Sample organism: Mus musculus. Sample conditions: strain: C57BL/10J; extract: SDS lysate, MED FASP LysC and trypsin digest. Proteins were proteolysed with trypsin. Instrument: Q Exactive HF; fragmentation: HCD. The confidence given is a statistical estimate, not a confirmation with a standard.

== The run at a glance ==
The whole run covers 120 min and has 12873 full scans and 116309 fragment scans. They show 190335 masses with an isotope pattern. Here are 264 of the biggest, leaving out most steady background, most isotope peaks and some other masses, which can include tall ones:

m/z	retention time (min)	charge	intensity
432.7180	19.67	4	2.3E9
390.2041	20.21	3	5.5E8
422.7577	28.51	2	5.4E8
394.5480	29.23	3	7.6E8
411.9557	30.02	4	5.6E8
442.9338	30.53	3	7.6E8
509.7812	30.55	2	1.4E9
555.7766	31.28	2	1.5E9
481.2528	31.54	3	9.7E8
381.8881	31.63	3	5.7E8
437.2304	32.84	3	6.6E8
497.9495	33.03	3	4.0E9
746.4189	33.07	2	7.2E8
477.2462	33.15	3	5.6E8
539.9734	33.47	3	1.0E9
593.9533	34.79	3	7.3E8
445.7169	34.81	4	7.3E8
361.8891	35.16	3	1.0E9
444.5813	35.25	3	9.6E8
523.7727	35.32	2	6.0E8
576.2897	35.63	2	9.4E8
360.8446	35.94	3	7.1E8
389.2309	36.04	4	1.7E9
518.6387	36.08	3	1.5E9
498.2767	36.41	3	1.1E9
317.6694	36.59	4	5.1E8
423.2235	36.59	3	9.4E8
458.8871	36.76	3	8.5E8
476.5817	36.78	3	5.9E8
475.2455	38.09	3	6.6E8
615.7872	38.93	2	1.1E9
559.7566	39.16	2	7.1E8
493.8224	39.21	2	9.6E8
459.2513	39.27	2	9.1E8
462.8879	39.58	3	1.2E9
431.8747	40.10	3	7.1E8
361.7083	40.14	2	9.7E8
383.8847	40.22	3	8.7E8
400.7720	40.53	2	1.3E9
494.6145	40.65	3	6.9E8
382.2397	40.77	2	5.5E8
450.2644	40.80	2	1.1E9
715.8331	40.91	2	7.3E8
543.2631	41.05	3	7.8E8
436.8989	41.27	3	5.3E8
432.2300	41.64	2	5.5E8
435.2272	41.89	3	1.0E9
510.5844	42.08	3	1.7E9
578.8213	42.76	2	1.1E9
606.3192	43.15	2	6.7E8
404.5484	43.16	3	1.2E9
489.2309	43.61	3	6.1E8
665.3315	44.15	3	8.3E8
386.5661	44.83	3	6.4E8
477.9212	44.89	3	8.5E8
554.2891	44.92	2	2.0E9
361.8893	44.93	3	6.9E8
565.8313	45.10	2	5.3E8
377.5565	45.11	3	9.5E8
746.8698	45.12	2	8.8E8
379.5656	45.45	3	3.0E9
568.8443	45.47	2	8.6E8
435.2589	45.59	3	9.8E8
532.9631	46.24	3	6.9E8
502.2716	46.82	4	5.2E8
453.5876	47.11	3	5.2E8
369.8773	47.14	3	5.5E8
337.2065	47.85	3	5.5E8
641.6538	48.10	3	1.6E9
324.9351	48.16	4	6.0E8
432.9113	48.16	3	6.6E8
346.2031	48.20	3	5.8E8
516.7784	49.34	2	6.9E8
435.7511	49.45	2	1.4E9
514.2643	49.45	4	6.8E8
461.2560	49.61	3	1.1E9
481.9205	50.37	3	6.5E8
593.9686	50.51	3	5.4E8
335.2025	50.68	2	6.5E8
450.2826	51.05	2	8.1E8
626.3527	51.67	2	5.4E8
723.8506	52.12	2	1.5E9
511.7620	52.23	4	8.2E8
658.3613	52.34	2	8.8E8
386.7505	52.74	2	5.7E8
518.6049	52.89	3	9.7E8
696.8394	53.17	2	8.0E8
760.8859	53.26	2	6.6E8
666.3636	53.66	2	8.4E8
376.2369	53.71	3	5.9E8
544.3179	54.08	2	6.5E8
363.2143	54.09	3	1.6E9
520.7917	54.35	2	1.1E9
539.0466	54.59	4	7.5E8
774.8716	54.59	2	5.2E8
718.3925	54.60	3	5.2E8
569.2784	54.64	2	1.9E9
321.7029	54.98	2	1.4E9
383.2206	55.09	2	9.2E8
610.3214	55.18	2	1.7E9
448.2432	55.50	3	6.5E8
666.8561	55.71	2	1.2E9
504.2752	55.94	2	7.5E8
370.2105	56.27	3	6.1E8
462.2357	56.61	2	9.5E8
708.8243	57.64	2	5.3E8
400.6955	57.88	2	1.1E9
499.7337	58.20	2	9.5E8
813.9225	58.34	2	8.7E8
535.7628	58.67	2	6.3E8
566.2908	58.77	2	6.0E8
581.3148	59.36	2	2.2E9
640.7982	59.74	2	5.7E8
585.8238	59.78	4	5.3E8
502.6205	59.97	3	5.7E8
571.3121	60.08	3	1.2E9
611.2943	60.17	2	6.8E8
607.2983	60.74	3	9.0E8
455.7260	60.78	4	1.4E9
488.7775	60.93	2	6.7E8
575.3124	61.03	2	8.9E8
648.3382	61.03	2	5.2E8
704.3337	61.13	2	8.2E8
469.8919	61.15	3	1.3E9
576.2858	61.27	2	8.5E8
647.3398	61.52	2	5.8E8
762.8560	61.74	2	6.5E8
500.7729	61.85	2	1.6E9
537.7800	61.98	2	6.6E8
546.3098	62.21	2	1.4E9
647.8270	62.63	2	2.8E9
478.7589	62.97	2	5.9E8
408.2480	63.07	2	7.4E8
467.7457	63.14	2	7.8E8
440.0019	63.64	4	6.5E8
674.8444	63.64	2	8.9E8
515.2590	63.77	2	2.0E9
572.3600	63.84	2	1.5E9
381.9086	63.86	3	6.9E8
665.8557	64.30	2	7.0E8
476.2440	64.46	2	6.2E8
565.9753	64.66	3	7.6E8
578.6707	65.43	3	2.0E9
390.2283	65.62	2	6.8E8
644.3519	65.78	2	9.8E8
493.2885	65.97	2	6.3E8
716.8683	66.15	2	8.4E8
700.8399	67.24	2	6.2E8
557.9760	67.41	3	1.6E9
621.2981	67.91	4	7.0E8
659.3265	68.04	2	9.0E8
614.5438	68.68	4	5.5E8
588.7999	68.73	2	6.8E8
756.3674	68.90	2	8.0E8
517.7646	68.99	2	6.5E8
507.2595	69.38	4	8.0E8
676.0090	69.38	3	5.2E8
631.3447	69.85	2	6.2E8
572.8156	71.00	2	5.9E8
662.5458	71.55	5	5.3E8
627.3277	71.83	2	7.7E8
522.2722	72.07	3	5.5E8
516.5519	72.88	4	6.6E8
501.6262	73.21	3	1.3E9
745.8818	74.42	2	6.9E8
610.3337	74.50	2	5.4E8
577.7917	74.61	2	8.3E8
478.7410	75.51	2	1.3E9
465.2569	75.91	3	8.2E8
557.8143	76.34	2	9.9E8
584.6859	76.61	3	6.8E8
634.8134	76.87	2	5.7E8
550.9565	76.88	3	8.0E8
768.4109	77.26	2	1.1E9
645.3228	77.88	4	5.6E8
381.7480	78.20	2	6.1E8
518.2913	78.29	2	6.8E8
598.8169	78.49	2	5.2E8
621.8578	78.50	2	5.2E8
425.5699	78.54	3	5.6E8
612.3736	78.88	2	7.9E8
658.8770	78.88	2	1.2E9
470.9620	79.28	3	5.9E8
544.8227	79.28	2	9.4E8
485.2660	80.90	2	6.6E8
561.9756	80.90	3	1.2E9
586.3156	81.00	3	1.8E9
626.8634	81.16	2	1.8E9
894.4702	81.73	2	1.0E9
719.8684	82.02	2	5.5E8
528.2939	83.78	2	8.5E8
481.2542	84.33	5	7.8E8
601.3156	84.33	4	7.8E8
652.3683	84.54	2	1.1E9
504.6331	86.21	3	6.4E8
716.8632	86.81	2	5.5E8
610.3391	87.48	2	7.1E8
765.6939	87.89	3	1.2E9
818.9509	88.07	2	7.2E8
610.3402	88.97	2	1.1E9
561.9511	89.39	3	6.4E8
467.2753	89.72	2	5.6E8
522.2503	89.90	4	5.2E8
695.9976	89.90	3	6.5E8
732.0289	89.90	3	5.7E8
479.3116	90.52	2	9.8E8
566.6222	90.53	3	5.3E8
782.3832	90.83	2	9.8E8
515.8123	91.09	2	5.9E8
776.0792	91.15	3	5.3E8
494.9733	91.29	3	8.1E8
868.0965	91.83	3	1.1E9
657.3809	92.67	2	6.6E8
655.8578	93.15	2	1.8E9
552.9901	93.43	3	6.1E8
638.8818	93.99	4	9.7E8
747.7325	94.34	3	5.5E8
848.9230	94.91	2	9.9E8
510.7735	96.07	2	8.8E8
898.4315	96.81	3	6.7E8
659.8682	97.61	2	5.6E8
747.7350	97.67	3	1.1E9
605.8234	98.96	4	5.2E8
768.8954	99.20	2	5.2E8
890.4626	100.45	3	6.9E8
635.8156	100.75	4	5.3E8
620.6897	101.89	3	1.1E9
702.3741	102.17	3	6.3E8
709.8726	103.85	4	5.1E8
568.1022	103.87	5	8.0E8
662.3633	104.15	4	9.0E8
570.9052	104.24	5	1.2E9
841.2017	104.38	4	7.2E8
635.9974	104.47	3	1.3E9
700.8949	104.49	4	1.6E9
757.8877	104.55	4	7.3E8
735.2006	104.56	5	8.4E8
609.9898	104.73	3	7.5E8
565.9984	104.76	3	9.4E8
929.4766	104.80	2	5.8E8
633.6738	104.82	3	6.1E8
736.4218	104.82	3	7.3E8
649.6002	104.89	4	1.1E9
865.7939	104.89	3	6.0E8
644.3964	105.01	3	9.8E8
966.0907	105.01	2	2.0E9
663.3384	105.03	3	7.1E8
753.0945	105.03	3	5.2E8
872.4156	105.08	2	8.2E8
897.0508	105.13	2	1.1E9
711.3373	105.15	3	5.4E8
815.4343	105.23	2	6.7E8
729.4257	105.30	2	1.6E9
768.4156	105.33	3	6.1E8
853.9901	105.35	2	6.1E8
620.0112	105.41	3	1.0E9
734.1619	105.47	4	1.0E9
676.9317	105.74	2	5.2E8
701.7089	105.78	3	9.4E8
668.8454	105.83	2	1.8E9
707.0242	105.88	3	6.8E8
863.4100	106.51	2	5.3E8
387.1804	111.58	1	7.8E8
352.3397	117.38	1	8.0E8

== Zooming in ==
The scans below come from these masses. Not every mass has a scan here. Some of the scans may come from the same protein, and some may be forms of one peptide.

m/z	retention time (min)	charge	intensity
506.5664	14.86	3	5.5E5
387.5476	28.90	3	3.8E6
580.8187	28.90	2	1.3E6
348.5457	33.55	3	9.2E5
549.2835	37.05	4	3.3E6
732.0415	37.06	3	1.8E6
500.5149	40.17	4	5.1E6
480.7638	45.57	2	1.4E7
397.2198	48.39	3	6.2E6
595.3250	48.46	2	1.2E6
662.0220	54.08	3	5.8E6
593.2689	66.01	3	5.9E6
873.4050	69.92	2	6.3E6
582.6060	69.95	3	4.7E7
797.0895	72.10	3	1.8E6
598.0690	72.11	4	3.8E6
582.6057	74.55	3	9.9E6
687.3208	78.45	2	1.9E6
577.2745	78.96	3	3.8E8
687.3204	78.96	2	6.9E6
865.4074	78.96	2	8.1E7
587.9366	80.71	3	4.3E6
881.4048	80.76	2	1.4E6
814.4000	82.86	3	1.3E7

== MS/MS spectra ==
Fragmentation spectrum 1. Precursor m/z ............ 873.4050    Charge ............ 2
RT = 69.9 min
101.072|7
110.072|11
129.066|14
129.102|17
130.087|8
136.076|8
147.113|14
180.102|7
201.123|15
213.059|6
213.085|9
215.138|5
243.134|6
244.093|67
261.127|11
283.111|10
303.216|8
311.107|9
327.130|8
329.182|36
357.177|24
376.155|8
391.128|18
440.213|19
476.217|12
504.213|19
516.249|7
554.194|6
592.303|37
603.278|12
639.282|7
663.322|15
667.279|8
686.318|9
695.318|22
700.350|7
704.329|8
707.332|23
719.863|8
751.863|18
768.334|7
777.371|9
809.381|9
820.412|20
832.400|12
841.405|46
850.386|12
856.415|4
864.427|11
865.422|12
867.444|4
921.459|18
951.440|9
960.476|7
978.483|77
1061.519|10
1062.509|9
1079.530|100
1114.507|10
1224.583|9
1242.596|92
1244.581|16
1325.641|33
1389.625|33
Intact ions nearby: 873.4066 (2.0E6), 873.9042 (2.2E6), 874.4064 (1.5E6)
Candidate sequences:
1) GADIM(ox)YTGTLDCWRK - 99%
Protein: ADP/ATP translocase 1 (Slc25a4, P48962)
Annotated peaks:
* 101.072 = a2
* 129.066 = b2
* 129.102 = y1-H2O
* 130.087 = y1-NH3
* 136.076 = imm Y
* 147.113 = y1
* 215.138 = TL internal
* 244.093 = b3
* 261.127 = IM(ox) internal
* 283.111 = M(ox)Y-CO internal
* 303.216 = y2
* 311.107 = M(ox)Y internal
* 329.182 = a4
* 357.177 = b4
* 376.155 = DIM(ox) internal
* 440.213 = b5-CH4SO
* 476.217 = a5
* 504.213 = b5
* 592.303 = y4
* 603.278 = b6-CH4SO
* 639.282 = a6
* 663.322 = y11-CH4SO 2+
* 667.279 = b6
* 686.318 = y11-H2O 2+
* 695.318 = y11 2+
* 704.329 = b7-CH4SO
* 707.332 = y5
* 719.863 = y12-CH4SO 2+
* 751.863 = y12 2+
* 768.334 = b7
* 777.371 = y13-CH4SO 2+
* 809.381 = y13 2+
* 820.412 = y6
* 841.405 = prec-CH4SO 2+
* 921.459 = y7
* 960.476 = y8-H2O
* 978.483 = y8
* 1061.519 = y9-H2O
* 1062.509 = y9-NH3
* 1079.530 = y9
* 1224.583 = y10-H2O
* 1242.596 = y10
* 1325.641 = y11-CH4SO
* 1389.625 = y11

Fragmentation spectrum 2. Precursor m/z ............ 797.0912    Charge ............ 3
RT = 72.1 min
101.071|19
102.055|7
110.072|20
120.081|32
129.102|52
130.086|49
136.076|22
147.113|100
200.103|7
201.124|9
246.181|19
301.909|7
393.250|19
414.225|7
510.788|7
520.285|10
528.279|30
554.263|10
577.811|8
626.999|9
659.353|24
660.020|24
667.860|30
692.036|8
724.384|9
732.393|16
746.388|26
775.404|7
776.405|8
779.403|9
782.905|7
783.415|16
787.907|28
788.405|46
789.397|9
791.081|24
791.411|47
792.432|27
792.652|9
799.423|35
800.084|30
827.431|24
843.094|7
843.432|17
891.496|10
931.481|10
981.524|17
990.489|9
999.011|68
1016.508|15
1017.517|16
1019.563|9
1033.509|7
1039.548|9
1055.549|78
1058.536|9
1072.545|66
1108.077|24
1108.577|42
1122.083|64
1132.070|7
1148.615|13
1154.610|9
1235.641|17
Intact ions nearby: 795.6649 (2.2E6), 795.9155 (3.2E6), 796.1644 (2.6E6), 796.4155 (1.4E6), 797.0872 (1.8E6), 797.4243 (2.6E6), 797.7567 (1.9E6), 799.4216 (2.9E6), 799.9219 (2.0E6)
Candidate sequences:
1) AQRLQTELDVSEQVQRDFVK - 99%
Protein: Rab GTPase-binding effector protein 1 (Rabep1, O35551)
Annotated peaks:
* 101.071 = imm Q
* 102.055 = imm E
* 120.081 = imm F
* 129.102 = y1-H2O
* 130.086 = y1-NH3
* 147.113 = y1
* 200.103 = b2
* 246.181 = y2
* 393.250 = y3
* 414.225 = b7 2+
* 528.279 = b9 2+
* 577.811 = b10 2+
* 659.353 = y11-NH3 2+
* 667.860 = y11 2+
* 775.404 = y6-NH3
* 791.081 = prec-H2O 3+
* 791.411 = prec-NH3 3+
* 792.432 = y6
* 799.423 = b14 2+
* 827.431 = b7
* 891.496 = y7
* 990.489 = b17-NH3 2+
* 999.011 = b17 2+
* 1017.517 = y17 2+
* 1019.563 = y8
* 1055.549 = b9
* 1072.545 = b18 2+
* 1122.083 = b19 2+
* 1148.615 = y9
* 1154.610 = b10
* 1235.641 = y10

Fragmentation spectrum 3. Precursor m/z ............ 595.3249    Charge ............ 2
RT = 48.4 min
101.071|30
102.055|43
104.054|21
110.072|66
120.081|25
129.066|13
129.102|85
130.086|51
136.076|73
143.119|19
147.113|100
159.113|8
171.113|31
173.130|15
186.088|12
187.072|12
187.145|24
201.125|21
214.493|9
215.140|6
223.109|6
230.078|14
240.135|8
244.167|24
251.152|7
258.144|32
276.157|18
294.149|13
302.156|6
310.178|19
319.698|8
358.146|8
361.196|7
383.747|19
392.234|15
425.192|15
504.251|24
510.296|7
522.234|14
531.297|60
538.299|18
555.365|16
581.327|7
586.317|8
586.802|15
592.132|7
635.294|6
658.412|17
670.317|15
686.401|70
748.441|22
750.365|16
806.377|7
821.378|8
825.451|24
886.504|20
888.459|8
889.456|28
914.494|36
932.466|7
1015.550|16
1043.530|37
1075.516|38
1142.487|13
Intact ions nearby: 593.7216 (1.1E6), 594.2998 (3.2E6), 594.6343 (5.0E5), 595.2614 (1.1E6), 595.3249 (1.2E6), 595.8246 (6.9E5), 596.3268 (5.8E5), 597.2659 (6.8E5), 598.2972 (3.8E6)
Candidate sequences:
1) LRSVVMPMEK - 98%
Protein: Rab GTPase-binding effector protein 1 (Rabep1, O35551)
Annotated peaks:
* 102.055 = imm E
* 104.054 = imm M
* 129.102 = y1-H2O
* 130.086 = y1-NH3
* 147.113 = y1
* 258.144 = y2-H2O
* 276.157 = y2
* 358.146 = PME internal
* 392.234 = b7 2+
* 504.251 = y4
* 555.365 = b5
* 586.317 = prec-H2O 2+
* 586.802 = prec-NH3 2+
* 635.294 = y5
* 658.412 = a6
* 686.401 = b6
* 886.504 = a8
* 914.494 = b8
* 1015.550 = a9
* 1043.530 = b9

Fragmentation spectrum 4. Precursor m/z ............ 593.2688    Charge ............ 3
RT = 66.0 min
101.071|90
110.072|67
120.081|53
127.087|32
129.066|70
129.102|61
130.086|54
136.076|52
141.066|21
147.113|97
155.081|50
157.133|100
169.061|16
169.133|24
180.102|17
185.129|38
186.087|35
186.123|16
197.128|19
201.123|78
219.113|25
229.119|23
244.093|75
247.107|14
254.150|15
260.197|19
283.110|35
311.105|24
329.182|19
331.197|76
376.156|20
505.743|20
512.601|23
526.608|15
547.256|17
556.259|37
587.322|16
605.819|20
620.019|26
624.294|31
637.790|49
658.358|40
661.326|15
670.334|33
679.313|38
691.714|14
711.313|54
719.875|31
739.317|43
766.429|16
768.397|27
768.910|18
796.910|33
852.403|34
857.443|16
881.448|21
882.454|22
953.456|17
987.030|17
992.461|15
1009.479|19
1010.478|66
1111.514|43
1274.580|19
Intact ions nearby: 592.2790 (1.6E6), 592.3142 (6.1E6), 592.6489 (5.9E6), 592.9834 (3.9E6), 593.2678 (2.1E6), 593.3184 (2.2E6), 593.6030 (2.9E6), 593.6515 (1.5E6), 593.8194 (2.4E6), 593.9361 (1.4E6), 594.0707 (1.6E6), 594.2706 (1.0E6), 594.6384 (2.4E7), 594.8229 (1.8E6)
Candidate sequences:
1) GADIM(ox)YTGTLDCW(diox)RK - 45%
2) GADIM(ox)YTGTLDC(diox)WRK - 40%
Protein: ADP/ATP translocase 1 (Slc25a4, P48962)
Annotated peaks (first sequence):
* 101.071 = a2
* 129.066 = b2
* 129.102 = y1-H2O
* 130.086 = y1-NH3
* 136.076 = imm Y
* 147.113 = y1
* 244.093 = b3
* 376.156 = DIM(ox) internal
* 505.743 = y8 2+
* 547.256 = y9-H2O 2+
* 556.259 = y9 2+
* 624.294 = y4
* 637.790 = y10 2+
* 679.313 = y11-CH4SO 2+
* 711.313 = y11 2+
* 739.317 = y5
* 852.403 = y6
* 953.456 = y7
* 992.461 = y8-H2O
* 1010.478 = y8
* 1111.514 = y9
* 1274.580 = y10

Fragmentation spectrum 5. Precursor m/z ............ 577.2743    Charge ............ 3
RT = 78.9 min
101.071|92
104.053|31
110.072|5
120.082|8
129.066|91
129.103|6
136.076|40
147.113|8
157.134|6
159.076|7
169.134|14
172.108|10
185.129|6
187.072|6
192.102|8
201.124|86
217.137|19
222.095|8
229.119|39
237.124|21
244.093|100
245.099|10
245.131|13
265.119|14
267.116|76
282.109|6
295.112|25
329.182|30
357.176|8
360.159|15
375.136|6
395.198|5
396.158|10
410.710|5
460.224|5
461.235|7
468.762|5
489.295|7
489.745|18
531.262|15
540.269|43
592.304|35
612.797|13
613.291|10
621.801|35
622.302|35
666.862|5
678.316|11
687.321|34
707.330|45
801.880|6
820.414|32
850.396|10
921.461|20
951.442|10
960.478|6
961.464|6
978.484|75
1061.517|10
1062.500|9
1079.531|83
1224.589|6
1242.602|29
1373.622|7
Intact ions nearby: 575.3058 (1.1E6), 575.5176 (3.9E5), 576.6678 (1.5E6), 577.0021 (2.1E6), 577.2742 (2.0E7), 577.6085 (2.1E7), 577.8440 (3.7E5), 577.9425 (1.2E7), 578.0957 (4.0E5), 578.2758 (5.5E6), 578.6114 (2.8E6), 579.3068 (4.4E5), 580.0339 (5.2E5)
Compared with scan 1, this peptide measures about 15.99 Da lighter. The peaks in common include that scan's y1, y4, y5, y6, y7, y8, y9 and y10. Moved by the same mass, divided by the ion's charge: scan 1's y11 2+ to 687.321.
Candidate sequences:
1) GADIMYTGTLDCWRK - 99%
Protein: ADP/ATP translocase 1 (Slc25a4, P48962)
Annotated peaks:
* 101.071 = a2
* 104.053 = imm M
* 129.066 = b2
* 129.103 = y1-H2O
* 136.076 = imm Y
* 147.113 = y1
* 159.076 = TG internal
* 187.072 = AD internal
* 201.124 = DI-CO internal
* 217.137 = IM-CO internal
* 229.119 = DI internal
* 237.124 = YT-CO internal
* 244.093 = b3
* 245.131 = IM internal
* 265.119 = YT internal
* 267.116 = MY-CO internal
* 295.112 = MY internal
* 329.182 = a4
* 357.176 = b4
* 360.159 = DIM internal
* 396.158 = MYT internal
* 410.710 = y6 2+
* 461.235 = y7 2+
* 489.295 = y3
* 489.745 = y8 2+
* 531.262 = y9-H2O 2+
* 540.269 = y9 2+
* 592.304 = y4
* 612.797 = y10-H2O 2+
* 613.291 = y10-NH3 2+
* 621.801 = y10 2+
* 622.302 = y10 2+ isotope
* 678.316 = y11-H2O 2+
* 687.321 = y11 2+
* 707.330 = y5
* 820.414 = y6
* 921.461 = y7
* 960.478 = y8-H2O
* 961.464 = y8-NH3
* 978.484 = y8
* 1061.517 = y9-H2O
* 1062.500 = y9-NH3
* 1079.531 = y9
* 1224.589 = y10-H2O
* 1242.602 = y10

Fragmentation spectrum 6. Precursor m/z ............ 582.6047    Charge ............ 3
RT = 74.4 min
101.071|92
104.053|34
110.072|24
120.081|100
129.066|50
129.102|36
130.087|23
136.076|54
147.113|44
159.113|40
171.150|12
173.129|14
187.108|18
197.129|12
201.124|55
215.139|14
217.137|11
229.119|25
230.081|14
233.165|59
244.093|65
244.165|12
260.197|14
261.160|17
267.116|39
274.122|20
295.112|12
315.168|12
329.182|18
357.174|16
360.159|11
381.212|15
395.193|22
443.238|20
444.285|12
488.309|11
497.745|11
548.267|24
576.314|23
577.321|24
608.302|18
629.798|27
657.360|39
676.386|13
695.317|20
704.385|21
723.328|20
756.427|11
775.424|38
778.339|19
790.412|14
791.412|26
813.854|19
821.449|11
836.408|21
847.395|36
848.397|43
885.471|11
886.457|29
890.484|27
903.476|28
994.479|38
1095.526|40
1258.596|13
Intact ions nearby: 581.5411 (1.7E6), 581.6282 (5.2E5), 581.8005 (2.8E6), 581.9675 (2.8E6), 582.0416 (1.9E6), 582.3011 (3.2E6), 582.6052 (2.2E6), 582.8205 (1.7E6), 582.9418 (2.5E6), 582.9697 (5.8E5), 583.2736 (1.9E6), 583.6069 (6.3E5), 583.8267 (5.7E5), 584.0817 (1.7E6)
Same neutral mass as scan 1, at another charge, but 5 min later. A modification may sit on another residue here, which would move the fragments between the two sites. Recurring here: that scan's b2, b3, b4, y1 and y11 2+.
Candidate sequences:
1) GADIMYTGTLDCW(ox)RK - 70%
Protein: ADP/ATP translocase 1 (Slc25a4, P48962), if the peptide is right
Annotated peaks:
* 101.071 = a2
* 104.053 = imm M
* 129.066 = b2
* 129.102 = y1-H2O
* 130.087 = y1-NH3
* 136.076 = imm Y
* 147.113 = y1
* 244.093 = b3
* 329.182 = a4
* 357.174 = b4
* 360.159 = DIM internal
* 497.745 = y8 2+
* 548.267 = y9 2+
* 608.302 = y4
* 629.798 = y10 2+
* 695.317 = y11 2+
* 723.328 = y5
* 836.408 = y6
* 994.479 = y8
* 1095.526 = y9
* 1258.596 = y10

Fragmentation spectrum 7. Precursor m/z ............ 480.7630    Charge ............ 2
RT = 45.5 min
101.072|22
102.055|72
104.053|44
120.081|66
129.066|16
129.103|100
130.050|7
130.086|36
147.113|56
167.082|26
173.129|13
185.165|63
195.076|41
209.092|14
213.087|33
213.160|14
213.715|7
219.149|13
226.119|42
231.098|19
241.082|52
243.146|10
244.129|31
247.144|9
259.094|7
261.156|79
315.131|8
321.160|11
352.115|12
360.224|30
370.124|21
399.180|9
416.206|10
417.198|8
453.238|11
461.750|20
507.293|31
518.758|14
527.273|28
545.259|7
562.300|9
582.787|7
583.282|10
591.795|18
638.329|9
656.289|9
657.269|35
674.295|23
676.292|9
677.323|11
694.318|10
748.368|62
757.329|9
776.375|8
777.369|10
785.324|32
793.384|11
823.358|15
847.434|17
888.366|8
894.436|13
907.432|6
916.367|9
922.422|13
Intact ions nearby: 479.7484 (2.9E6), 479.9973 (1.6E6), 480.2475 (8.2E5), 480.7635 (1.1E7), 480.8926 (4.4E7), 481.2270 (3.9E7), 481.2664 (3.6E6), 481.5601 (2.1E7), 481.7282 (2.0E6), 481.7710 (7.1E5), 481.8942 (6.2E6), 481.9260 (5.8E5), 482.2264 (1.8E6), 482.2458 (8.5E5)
Candidate sequences:
1) IVADQLCAK - 99%
Protein: IST1 homolog (Ist1, Q9CX00)
Annotated peaks:
* 101.072 = imm Q
* 129.103 = y1-H2O
* 130.086 = y1-NH3
* 147.113 = y1
* 185.165 = a2
* 213.160 = b2
* 315.131 = ADQ internal
* 321.160 = y3
* 562.300 = y5
* 677.323 = y6
* 748.368 = y7
* 847.434 = y8

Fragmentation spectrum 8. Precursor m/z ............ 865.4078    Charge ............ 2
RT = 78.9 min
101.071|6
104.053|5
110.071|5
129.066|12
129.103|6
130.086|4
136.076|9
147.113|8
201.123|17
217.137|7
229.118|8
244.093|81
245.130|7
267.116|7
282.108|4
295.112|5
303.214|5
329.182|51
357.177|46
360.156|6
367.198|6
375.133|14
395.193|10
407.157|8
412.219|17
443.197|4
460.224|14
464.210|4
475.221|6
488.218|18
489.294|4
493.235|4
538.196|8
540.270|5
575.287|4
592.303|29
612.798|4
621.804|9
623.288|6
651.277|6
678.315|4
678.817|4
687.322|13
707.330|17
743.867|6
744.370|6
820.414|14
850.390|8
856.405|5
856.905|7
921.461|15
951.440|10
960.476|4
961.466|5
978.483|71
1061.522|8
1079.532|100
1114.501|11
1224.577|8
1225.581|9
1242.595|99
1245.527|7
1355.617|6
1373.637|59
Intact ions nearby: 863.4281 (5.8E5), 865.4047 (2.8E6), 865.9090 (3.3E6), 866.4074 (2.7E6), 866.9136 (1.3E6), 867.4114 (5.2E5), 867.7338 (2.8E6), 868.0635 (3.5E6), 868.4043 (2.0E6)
The same neutral mass as scan 5, in a different charge state and at about the same time. Shared peaks include that scan's y6, y7, y8, y9, y9 2+, y10, y10 2+ and y11 2+.
Candidate sequences:
1) GADIMYTGTLDCWRK - 99%
Protein: ADP/ATP translocase 1 (Slc25a4, P48962)
Annotated peaks:
* 101.071 = a2
* 104.053 = imm M
* 129.066 = b2
* 129.103 = y1-H2O
* 130.086 = y1-NH3
* 136.076 = imm Y
* 147.113 = y1
* 201.123 = DI-CO internal
* 217.137 = IM-CO internal
* 229.118 = DI internal
* 244.093 = b3
* 245.130 = IM internal
* 267.116 = MY-CO internal
* 295.112 = MY internal
* 303.214 = y2
* 329.182 = a4
* 357.177 = b4
* 360.156 = DIM internal
* 460.224 = a5
* 488.218 = b5
* 489.294 = y3
* 540.270 = y9 2+
* 592.303 = y4
* 612.798 = y10-H2O 2+
* 621.804 = y10 2+
* 623.288 = a6
* 651.277 = b6
* 678.315 = y11-H2O 2+
* 678.817 = y11-H2O 2+ isotope
* 687.322 = y11 2+
* 707.330 = y5
* 743.867 = y12 2+
* 744.370 = y12 2+ isotope
* 820.414 = y6
* 856.405 = prec-H2O 2+
* 856.905 = prec-H2O 2+ isotope
* 921.461 = y7
* 960.476 = y8-H2O
* 961.466 = y8-NH3
* 978.483 = y8
* 1061.522 = y9-H2O
* 1079.532 = y9
* 1224.577 = y10-H2O
* 1225.581 = y10-H2O isotope
* 1242.595 = y10
* 1355.617 = y11-H2O
* 1373.637 = y11

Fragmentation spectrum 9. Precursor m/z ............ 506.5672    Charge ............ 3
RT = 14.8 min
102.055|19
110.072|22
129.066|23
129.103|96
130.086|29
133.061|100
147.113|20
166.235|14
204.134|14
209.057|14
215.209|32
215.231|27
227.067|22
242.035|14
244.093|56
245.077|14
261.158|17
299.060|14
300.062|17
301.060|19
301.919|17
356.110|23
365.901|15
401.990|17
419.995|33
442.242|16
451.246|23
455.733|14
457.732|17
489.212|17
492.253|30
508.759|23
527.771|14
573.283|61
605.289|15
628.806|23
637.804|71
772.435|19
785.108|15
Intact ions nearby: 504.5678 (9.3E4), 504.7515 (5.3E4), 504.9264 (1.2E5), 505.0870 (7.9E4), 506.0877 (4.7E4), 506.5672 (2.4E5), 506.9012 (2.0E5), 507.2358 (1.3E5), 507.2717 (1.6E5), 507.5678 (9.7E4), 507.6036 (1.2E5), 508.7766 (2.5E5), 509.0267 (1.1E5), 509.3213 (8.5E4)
Candidate sequences:
1) DQEEDEQQRVNK - 99%
Protein: Rab GTPase-binding effector protein 1 (Rabep1, O35551)
Annotated peaks:
* 102.055 = imm E
* 129.103 = y1-H2O
* 130.086 = y1-NH3
* 147.113 = y1
* 227.067 = b2-NH3
* 244.093 = b2
* 261.158 = y2
* 356.110 = b3-NH3
* 442.242 = y7-H2O 2+
* 451.246 = y7 2+
* 508.759 = y8 2+
* 573.283 = y9 2+
* 628.806 = y10-H2O 2+
* 637.804 = y10 2+
* 772.435 = y6

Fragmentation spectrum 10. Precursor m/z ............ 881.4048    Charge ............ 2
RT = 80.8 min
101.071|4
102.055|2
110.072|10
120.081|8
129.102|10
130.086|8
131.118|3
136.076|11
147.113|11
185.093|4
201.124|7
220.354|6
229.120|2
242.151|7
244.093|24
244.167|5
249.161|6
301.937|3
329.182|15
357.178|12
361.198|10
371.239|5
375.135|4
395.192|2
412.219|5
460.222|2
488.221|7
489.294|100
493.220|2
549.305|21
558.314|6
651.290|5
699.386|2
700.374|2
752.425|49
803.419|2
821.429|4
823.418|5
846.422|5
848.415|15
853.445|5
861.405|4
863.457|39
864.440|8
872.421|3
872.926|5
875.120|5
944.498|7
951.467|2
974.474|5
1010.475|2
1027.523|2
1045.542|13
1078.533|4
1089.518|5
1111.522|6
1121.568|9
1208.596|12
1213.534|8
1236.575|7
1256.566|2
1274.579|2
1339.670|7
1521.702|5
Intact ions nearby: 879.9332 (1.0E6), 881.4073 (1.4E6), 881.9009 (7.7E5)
Candidate sequences:
1) GADIMYTGTLDC(diox)WRK - 50%
2) GADIMYTGTLDCW(diox)RK - 35%
Protein: ADP/ATP translocase 1 (Slc25a4, P48962)
Annotated peaks (first sequence):
* 101.071 = a2
* 129.102 = y1-H2O
* 130.086 = y1-NH3
* 136.076 = imm Y
* 147.113 = y1
* 244.093 = b3
* 329.182 = a4
* 357.178 = b4
* 460.222 = a5
* 488.221 = b5
* 489.294 = y3
* 1010.475 = y8
* 1111.522 = y9
* 1256.566 = y10-H2O
* 1274.579 = y10

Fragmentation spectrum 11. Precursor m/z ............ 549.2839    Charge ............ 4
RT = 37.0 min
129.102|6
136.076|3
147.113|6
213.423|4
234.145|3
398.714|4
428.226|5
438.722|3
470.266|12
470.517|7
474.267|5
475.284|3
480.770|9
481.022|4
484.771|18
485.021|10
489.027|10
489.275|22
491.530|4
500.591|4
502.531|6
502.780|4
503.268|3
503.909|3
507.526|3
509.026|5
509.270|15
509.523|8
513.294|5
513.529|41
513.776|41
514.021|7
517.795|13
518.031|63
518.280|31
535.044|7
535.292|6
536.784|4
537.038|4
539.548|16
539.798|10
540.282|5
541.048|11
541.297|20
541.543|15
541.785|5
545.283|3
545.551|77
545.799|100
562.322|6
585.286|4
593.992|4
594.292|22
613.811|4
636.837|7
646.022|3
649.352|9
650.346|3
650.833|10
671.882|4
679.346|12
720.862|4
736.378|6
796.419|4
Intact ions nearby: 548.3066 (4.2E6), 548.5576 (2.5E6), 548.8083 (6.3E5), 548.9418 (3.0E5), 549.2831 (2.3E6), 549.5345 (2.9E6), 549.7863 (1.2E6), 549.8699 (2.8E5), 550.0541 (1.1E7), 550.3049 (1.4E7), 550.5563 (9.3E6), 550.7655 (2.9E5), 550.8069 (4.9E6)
Candidate sequences:
1) DGLRRAQSTDSLGTSSSLQSK - 90%
Protein: Rab GTPase-binding effector protein 1 (Rabep1, O35551)
Annotated peaks:
* 129.102 = y1-H2O
* 147.113 = y1
* 234.145 = y2
* 438.722 = y9-H2O 2+
* 475.284 = y4
* 562.322 = y5
* 585.286 = b11-H2O 2+
* 594.292 = b11 2+
* 649.352 = y6
* 650.833 = b12 2+
* 679.346 = b13 2+
* 720.862 = b14-H2O 2+
* 736.378 = y7

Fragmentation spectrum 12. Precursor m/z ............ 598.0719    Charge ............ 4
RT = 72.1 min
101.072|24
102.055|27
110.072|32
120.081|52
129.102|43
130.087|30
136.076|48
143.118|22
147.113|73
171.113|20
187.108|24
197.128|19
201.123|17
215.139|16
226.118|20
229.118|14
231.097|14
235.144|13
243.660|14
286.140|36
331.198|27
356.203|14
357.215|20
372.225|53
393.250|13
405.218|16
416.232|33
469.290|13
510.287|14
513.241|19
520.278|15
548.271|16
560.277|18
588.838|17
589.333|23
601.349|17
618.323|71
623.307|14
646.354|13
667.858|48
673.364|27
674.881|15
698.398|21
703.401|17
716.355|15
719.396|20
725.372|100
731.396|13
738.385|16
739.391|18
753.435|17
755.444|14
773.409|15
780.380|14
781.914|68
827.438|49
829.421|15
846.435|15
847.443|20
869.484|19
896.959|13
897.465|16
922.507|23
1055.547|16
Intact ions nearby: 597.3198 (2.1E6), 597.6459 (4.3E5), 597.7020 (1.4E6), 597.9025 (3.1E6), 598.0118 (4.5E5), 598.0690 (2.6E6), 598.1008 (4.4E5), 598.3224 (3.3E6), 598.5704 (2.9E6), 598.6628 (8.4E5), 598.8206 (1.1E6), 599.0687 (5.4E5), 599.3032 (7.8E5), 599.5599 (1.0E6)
The same neutral mass as scan 2, in a different charge state and at about the same time. The peaks in common include scan 2's b7, b9, y1, y3 and y11 2+.
Candidate sequences:
1) AQRLQTELDVSEQVQRDFVK - 90%
Protein: Rab GTPase-binding effector protein 1 (Rabep1, O35551)
Annotated peaks:
* 101.072 = imm Q
* 102.055 = imm E
* 120.081 = imm F
* 129.102 = y1-H2O
* 130.087 = y1-NH3
* 147.113 = y1
* 187.108 = VS internal
* 197.128 = y3 2+
* 201.123 = LD-CO internal
* 229.118 = LD internal
* 231.097 = TE internal
* 356.203 = b3
* 393.250 = y3
* 405.218 = b7-H2O 2+
* 469.290 = b4
* 510.287 = y8 2+
* 618.323 = y10 2+
* 667.858 = y11 2+
* 698.398 = b6
* 725.372 = y12 2+
* 773.409 = y19 3+
* 781.914 = y13 2+
* 827.438 = b7
* 846.435 = y14 2+
* 896.959 = y15 2+
* 897.465 = y15 2+ isotope
* 922.507 = b8-H2O
* 1055.547 = b9

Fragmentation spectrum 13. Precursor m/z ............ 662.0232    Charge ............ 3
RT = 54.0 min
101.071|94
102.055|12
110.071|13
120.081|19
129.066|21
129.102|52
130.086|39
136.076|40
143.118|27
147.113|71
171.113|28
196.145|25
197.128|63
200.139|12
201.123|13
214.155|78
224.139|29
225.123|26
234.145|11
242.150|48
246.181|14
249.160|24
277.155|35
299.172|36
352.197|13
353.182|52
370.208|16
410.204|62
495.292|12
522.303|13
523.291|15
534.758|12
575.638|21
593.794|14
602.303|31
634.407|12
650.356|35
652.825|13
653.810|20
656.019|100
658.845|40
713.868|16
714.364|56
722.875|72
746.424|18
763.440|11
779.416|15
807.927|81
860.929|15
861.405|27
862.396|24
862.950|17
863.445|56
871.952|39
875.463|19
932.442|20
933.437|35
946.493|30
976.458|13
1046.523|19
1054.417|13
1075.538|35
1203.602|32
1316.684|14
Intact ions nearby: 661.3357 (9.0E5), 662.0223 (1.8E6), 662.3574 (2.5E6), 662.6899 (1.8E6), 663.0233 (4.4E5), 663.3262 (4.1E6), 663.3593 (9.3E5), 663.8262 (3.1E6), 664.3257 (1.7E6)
Candidate sequences:
1) QLQGIQIQEAETRDQVK - 99%
Protein: Rab GTPase-binding effector protein 1 (Rabep1, O35551)
Annotated peaks:
* 101.071 = a1
* 102.055 = imm E
* 129.102 = y1-H2O
* 130.086 = y1-NH3
* 143.118 = GI-CO internal
* 147.113 = y1
* 171.113 = GI internal
* 214.155 = a2
* 224.139 = b2-H2O
* 225.123 = b2-NH3
* 242.150 = b2
* 246.181 = y2
* 299.172 = LQG internal
* 352.197 = b3-H2O
* 353.182 = b3-NH3
* 370.208 = b3
* 410.204 = b4-NH3
* 522.303 = b5-H2O
* 523.291 = b5-NH3
* 593.794 = y10-NH3 2+
* 602.303 = y10 2+
* 650.356 = b6-H2O
* 656.019 = prec-H2O 3+
* 658.845 = y11 2+
* 713.868 = y12-H2O 2+
* 714.364 = y12-NH3 2+
* 722.875 = y12 2+
* 763.440 = b7-H2O
* 779.416 = y13 2+
* 807.927 = y14 2+
* 860.929 = b15-H2O 2+
* 862.950 = y15-H2O 2+
* 863.445 = y15-NH3 2+
* 871.952 = y15 2+
* 875.463 = y7
* 946.493 = y8
* 1075.538 = y9
* 1203.602 = y10
* 1316.684 = y11

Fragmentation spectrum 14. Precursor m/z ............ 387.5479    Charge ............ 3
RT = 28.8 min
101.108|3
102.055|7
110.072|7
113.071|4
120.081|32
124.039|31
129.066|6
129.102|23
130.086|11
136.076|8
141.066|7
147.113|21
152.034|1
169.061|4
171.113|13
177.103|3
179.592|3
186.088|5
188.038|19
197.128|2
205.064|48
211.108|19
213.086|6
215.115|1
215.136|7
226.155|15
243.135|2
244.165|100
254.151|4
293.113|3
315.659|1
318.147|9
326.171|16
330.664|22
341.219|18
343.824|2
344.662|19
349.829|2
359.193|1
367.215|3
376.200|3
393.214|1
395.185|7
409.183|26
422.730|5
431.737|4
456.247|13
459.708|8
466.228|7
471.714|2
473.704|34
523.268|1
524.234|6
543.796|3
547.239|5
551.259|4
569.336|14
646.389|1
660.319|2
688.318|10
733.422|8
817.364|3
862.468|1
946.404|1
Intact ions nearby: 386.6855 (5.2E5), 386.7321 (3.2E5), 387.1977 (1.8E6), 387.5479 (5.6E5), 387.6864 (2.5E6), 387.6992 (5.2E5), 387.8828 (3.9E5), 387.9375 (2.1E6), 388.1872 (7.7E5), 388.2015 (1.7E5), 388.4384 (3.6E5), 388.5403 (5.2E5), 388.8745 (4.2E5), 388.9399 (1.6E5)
Candidate sequences:
1) GQLESTLREK - 90%
Protein: Rab GTPase-binding effector protein 1 (Rabep1, O35551)
Annotated peaks:
* 101.108 = imm K
* 102.055 = imm E
* 129.102 = y1-H2O
* 130.086 = y1-NH3
* 147.113 = y1
* 169.061 = b2-NH3
* 186.088 = b2
* 367.215 = y6 2+
* 422.730 = y7-H2O 2+
* 431.737 = y7 2+
* 543.796 = y9-NH3 2+
* 646.389 = y5
* 733.422 = y6
* 862.468 = y7
Further peaks fit a co-eluting peptide: SGRSYHEEFNPPK, 4+, precursor 387.69. Ions: y2 244.165, y3 341.219, b5 551.259, b6 688.318, b7 817.364, b8 946.404

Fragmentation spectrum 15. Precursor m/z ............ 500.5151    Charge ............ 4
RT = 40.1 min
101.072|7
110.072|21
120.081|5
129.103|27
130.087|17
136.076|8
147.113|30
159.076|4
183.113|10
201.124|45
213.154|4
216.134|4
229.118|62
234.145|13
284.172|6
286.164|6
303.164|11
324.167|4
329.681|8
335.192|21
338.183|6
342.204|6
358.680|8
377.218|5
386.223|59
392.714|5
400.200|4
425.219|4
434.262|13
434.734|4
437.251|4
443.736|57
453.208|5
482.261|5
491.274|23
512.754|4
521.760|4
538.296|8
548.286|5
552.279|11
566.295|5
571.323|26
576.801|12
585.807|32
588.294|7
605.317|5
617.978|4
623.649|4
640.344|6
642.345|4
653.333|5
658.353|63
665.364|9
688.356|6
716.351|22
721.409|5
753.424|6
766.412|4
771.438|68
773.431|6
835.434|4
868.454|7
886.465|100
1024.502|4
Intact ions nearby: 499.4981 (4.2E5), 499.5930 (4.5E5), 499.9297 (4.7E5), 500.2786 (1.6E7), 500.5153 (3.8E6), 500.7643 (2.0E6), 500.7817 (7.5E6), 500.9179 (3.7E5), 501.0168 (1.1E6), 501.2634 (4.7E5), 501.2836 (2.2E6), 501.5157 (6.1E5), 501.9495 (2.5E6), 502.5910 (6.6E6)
Candidate sequences:
1) LCRTNQIGTVNDRLMHK - 90%
Protein: IST1 homolog (Ist1, Q9CX00)
Annotated peaks:
* 101.072 = imm Q
* 110.072 = imm H
* 129.103 = y1-H2O
* 130.087 = y1-NH3
* 147.113 = y1
* 159.076 = GT internal
* 183.113 = TV-H2O internal
* 201.124 = TV internal
* 229.118 = b4-NH3 2+
* 284.172 = y2
* 338.183 = y8 3+
* 358.680 = b6 2+
* 434.734 = b8-H2O 2+
* 443.736 = b8 2+
* 538.296 = RLMH internal
* 548.286 = y9-H2O 2+
* 576.801 = y10-H2O 2+
* 585.807 = y10 2+
* 588.294 = b5
* 642.345 = y11 2+
* 688.356 = a6
* 716.351 = b6
* 868.454 = b8-H2O
* 886.465 = b8
Further peaks fit a co-eluting peptide: IDLSHVTSK, 2+, precursor 500.28. Ions: y2 234.145, y3 335.192, b3 342.204, y4 434.262, b5 566.295, y5 571.323, y6 658.353, b6 665.364, b7 766.412, y7 771.438

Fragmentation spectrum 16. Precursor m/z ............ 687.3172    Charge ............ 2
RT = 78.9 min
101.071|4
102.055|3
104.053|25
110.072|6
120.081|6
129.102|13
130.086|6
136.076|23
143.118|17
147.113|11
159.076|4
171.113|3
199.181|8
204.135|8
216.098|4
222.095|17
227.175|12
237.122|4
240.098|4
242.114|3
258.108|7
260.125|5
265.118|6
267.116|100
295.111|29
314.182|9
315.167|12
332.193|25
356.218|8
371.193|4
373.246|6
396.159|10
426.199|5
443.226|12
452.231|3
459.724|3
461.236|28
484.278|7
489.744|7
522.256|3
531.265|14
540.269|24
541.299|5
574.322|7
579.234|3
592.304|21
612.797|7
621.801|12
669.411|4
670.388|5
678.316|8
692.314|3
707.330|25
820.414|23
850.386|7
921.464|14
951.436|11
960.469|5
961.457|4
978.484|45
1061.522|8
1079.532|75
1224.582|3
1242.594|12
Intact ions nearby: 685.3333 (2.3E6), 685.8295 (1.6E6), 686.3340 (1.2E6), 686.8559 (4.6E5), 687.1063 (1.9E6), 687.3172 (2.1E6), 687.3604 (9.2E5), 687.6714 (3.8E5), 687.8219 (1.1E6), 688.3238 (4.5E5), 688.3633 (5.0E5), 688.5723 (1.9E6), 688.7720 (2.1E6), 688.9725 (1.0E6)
Compared with scan 8, this peptide measures about 356.18 Da lighter. The two peak together, so the shorter may have broken off the longer in the ion source. The peaks in common include that scan's y5, y6, y7, y8, y9, y9 2+, y10 and y10 2+.
Candidate sequences:
1) MYTGTLDCWRK - 90%
Protein: ADP/ATP translocase 1 (Slc25a4, P48962) (or a close relative)
Annotated peaks:
* 104.053 = imm M
* 129.102 = y1-H2O
* 130.086 = y1-NH3
* 136.076 = imm Y
* 147.113 = y1
* 159.076 = TG internal
* 237.122 = YT-CO internal
* 242.114 = TGT-H2O internal
* 260.125 = TGT internal
* 265.118 = YT internal
* 267.116 = a2
* 295.111 = b2
* 396.159 = b3
* 452.231 = y7-H2O 2+
* 461.236 = y7 2+
* 489.744 = y8 2+
* 531.265 = y9-H2O 2+
* 540.269 = y9 2+
* 592.304 = y4
* 612.797 = y10-H2O 2+
* 621.801 = y10 2+
* 678.316 = prec-H2O 2+
* 707.330 = y5
* 820.414 = y6
* 921.464 = y7
* 960.469 = y8-H2O
* 961.457 = y8-NH3
* 978.484 = y8
* 1061.522 = y9-H2O
* 1079.532 = y9
* 1224.582 = y10-H2O
* 1242.594 = y10

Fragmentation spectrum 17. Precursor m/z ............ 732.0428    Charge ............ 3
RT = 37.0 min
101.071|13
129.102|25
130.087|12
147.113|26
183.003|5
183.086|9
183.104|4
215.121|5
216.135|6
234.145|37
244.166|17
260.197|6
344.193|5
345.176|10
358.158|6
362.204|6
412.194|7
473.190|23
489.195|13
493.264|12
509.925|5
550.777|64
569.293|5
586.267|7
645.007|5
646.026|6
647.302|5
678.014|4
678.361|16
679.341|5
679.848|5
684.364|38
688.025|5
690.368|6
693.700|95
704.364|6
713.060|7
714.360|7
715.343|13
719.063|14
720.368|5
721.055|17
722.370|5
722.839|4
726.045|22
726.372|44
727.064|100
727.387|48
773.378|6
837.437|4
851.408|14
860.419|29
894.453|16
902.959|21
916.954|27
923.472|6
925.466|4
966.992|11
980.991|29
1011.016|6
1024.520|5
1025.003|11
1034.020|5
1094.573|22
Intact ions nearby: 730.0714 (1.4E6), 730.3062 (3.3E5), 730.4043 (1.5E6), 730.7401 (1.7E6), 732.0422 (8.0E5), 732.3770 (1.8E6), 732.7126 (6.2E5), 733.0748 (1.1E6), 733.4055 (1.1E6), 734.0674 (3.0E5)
Same neutral mass as scan 11, in a different charge state and at about the same time. Shared peaks include scan 11's b13 2+, y1 and y2.
Candidate sequences:
1) DGLRRAQSTDSLGTSSSLQSK - 90%
Protein: Rab GTPase-binding effector protein 1 (Rabep1, O35551)
Annotated peaks:
* 101.071 = imm Q
* 129.102 = y1-H2O
* 130.087 = y1-NH3
* 147.113 = y1
* 216.135 = y2-H2O
* 234.145 = y2
* 344.193 = y3-H2O
* 345.176 = y3-NH3
* 362.204 = y3
* 493.264 = b9 2+
* 550.777 = b10 2+
* 679.341 = b13 2+
* 679.848 = b13 2+ isotope
* 693.700 = y20 3+
* 726.045 = prec-H2O 3+
* 726.372 = prec-NH3 3+
* 773.378 = b15 2+
* 837.437 = y8
* 851.408 = b17-H2O 2+
* 860.419 = b17 2+
* 894.453 = y9
* 916.954 = b18 2+
* 980.991 = b19 2+
* 1094.573 = y11

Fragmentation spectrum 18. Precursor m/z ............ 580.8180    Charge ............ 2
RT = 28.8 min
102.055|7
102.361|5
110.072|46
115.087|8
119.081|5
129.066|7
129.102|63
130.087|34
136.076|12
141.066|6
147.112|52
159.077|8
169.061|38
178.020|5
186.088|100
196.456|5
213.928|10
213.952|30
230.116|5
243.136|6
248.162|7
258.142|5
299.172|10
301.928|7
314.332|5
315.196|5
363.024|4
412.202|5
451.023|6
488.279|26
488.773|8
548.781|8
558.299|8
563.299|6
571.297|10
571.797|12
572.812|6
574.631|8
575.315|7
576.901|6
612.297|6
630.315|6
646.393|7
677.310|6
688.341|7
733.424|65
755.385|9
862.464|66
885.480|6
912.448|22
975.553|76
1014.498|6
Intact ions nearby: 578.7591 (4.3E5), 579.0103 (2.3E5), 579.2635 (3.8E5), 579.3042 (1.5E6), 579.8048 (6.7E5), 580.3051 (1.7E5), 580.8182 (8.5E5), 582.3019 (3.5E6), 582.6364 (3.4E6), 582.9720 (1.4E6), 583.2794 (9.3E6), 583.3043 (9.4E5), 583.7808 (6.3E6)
Same neutral mass as scan 14, in a different charge state and at about the same time. Recurring here: scan 14's b2, y1, y5, y6 and y7.
Candidate sequences:
1) GQLESTLREK - 99%
Protein: Rab GTPase-binding effector protein 1 (Rabep1, O35551)
Annotated peaks:
* 102.055 = imm E
* 129.102 = y1-H2O
* 130.087 = y1-NH3
* 147.112 = y1
* 169.061 = b2-NH3
* 186.088 = b2
* 243.136 = LE internal
* 258.142 = y2-H2O
* 299.172 = b3
* 488.279 = y8 2+
* 646.393 = y5
* 733.424 = y6
* 862.464 = y7
* 885.480 = b8
* 975.553 = y8

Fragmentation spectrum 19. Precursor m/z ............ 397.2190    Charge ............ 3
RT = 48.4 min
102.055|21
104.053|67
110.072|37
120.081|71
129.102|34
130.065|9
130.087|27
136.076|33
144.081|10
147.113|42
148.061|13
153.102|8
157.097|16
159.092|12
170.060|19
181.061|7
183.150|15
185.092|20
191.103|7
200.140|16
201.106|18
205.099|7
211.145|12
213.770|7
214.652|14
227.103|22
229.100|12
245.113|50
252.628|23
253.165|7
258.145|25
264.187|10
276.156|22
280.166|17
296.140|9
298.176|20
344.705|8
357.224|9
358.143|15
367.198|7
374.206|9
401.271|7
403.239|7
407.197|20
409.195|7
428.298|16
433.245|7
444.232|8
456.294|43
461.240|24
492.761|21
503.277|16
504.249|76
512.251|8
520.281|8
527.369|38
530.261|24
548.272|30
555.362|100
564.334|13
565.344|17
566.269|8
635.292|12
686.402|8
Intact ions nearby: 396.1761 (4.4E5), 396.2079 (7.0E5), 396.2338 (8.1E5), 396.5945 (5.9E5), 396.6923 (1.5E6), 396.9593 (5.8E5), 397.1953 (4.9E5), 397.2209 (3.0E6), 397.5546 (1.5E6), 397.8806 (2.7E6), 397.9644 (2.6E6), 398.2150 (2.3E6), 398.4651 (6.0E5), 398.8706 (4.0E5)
The same neutral mass as scan 3, at another charge and at about the same time. Recurring here: scan 3's b5, b6, y1, y2, y4 and y5.
Candidate sequences:
1) LRSVVMPMEK - 99%
Protein: Rab GTPase-binding effector protein 1 (Rabep1, O35551)
Annotated peaks:
* 102.055 = imm E
* 104.053 = imm M
* 129.102 = y1-H2O
* 130.087 = y1-NH3
* 147.113 = y1
* 252.628 = y4 2+
* 253.165 = b2-NH3
* 258.145 = y2-H2O
* 276.156 = y2
* 357.224 = b3
* 358.143 = PME internal
* 407.197 = y3
* 428.298 = a4
* 456.294 = b4
* 504.249 = y4
* 527.369 = a5
* 555.362 = b5
* 635.292 = y5
* 686.402 = b6

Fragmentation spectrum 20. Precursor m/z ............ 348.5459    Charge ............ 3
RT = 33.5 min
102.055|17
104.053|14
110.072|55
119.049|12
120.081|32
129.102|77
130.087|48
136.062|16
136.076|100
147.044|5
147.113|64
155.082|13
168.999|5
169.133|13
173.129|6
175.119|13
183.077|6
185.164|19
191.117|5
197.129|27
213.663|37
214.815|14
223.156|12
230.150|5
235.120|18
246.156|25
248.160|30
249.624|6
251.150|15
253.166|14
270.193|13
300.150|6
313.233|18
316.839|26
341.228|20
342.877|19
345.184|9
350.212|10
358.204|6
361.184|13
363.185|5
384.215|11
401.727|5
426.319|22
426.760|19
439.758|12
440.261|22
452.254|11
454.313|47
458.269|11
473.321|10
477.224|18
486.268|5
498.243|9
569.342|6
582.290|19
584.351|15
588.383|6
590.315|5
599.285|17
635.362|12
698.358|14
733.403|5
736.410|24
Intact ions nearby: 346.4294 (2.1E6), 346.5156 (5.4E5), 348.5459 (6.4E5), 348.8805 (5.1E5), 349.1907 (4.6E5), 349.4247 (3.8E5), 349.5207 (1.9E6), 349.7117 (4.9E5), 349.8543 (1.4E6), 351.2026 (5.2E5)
Candidate sequences:
1) IRAILNDTK - 99%
Protein: Rab GTPase-binding effector protein 1 (Rabep1, O35551)
Annotated peaks:
* 129.102 = y1-H2O
* 130.087 = y1-NH3
* 147.113 = y1
* 230.150 = y2-H2O
* 248.160 = y2
* 253.166 = b2-NH3
* 270.193 = b2
* 313.233 = a3
* 341.228 = b3
* 363.185 = y3
* 426.319 = a4
* 440.261 = b8-H2O 2+
* 454.313 = b4
* 477.224 = y4
* 590.315 = y5

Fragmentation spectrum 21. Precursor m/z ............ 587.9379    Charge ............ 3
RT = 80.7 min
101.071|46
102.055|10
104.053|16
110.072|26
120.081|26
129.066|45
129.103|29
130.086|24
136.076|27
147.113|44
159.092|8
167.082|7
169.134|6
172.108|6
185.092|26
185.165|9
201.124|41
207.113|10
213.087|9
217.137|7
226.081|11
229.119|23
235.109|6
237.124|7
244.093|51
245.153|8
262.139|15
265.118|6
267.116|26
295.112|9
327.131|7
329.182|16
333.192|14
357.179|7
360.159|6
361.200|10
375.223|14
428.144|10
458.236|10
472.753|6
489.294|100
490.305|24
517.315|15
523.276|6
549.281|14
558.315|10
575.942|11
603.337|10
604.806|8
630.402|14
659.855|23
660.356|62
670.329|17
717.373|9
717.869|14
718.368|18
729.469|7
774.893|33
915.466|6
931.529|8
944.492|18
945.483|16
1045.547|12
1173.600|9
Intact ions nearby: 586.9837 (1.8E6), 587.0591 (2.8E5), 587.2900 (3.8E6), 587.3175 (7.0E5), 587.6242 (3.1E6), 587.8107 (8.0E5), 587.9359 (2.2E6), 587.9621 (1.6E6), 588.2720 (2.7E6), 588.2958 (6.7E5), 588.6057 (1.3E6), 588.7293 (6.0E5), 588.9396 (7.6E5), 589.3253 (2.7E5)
Candidate sequences: not identified

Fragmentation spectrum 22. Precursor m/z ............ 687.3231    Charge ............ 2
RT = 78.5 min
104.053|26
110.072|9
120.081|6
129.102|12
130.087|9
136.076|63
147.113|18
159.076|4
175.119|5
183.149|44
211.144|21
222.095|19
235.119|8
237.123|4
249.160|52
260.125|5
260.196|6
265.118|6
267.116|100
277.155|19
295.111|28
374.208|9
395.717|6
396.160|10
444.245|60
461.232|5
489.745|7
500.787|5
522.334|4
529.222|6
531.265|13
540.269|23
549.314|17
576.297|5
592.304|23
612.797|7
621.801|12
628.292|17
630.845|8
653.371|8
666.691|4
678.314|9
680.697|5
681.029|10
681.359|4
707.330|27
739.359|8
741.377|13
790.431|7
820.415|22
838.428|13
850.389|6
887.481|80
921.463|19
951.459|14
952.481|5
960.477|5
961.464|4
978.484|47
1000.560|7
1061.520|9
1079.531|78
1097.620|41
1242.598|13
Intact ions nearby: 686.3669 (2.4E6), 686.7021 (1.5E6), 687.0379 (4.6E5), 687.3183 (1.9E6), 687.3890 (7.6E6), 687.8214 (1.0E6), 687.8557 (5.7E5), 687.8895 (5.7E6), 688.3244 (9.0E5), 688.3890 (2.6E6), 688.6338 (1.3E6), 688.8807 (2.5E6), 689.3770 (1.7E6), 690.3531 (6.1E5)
Same precursor as scan 16 and at about the same time. Recurring here: that scan's y7, y7 2+, y8, y8 2+, y9, y9 2+, y10 and y10 2+.
Candidate sequences:
1) MYTGTLDCWRK - 99%
Protein: ADP/ATP translocase 1 (Slc25a4, P48962) (or a close relative)
Annotated peaks:
* 104.053 = imm M
* 129.102 = y1-H2O
* 130.087 = y1-NH3
* 136.076 = imm Y
* 147.113 = y1
* 159.076 = TG internal
* 237.123 = YT-CO internal
* 260.125 = TGT internal
* 265.118 = YT internal
* 267.116 = a2
* 295.111 = b2
* 396.160 = b3
* 461.232 = y7 2+
* 489.745 = y8 2+
* 531.265 = y9-H2O 2+
* 540.269 = y9 2+
* 592.304 = y4
* 612.797 = y10-H2O 2+
* 621.801 = y10 2+
* 678.314 = prec-H2O 2+
* 707.330 = y5
* 820.415 = y6
* 921.463 = y7
* 960.477 = y8-H2O
* 961.464 = y8-NH3
* 978.484 = y8
* 1061.520 = y9-H2O
* 1079.531 = y9
* 1242.598 = y10

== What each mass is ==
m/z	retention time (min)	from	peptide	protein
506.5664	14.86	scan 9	DQEEDEQQRVNK	Rabep1
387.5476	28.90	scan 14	GQLESTLREK	Rabep1
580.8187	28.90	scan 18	GQLESTLREK	Rabep1
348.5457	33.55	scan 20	IRAILNDTK	Rabep1
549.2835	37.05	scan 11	DGLRRAQSTDSLGTSSSLQSK	Rabep1
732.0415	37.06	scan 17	DGLRRAQSTDSLGTSSSLQSK	Rabep1
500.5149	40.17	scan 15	LCRTNQIGTVNDRLMHK	Ist1
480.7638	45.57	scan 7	IVADQLCAK	Ist1
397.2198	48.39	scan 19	LRSVVMPMEK	Rabep1
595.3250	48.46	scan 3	LRSVVMPMEK	Rabep1
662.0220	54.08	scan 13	QLQGIQIQEAETRDQVK	Rabep1
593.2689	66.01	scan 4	GADIM(ox)YTGTLDCW(diox)RK (site uncertain)	Slc25a4
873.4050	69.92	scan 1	GADIM(ox)YTGTLDCWRK	Slc25a4
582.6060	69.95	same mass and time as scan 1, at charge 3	GADIM(ox)YTGTLDCWRK	Slc25a4
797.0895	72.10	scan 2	AQRLQTELDVSEQVQRDFVK	Rabep1
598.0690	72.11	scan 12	AQRLQTELDVSEQVQRDFVK	Rabep1
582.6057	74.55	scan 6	GADIMYTGTLDCW(ox)RK (uncertain)	Slc25a4, if the peptide is right
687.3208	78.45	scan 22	MYTGTLDCWRK	Slc25a4 (or a close relative)
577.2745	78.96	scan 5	GADIMYTGTLDCWRK	Slc25a4
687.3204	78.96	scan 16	MYTGTLDCWRK	Slc25a4 (or a close relative)
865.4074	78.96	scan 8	GADIMYTGTLDCWRK	Slc25a4
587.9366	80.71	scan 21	unassigned	-
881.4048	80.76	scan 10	GADIMYTGTLDC(diox)WRK (site uncertain)	Slc25a4
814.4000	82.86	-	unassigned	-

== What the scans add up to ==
- Scans 1, 4, 5, 8, 10, 16 and 22: 2 peptides of ADP/ATP translocase 1 (Slc25a4, P48962). These scans cover residues 246-260 of its 298 residues. 1 of the peptides could also come from a close relative. Scan 6 may belong here too.
- Scans 2, 3, 9, 11, 12, 13, 14, 17, 18, 19 and 20: 7 peptides of Rab GTPase-binding effector protein 1 (Rabep1, O35551). These scans cover residues 184-193, 320-331, 400-420, 542-558, 756-765, 804-823 and 844-852 of its 862 residues.
- Scans 7 and 15: 2 peptides of IST1 homolog (Ist1, Q9CX00). These scans cover residues 119-127 and 135-151 of its 362 residues.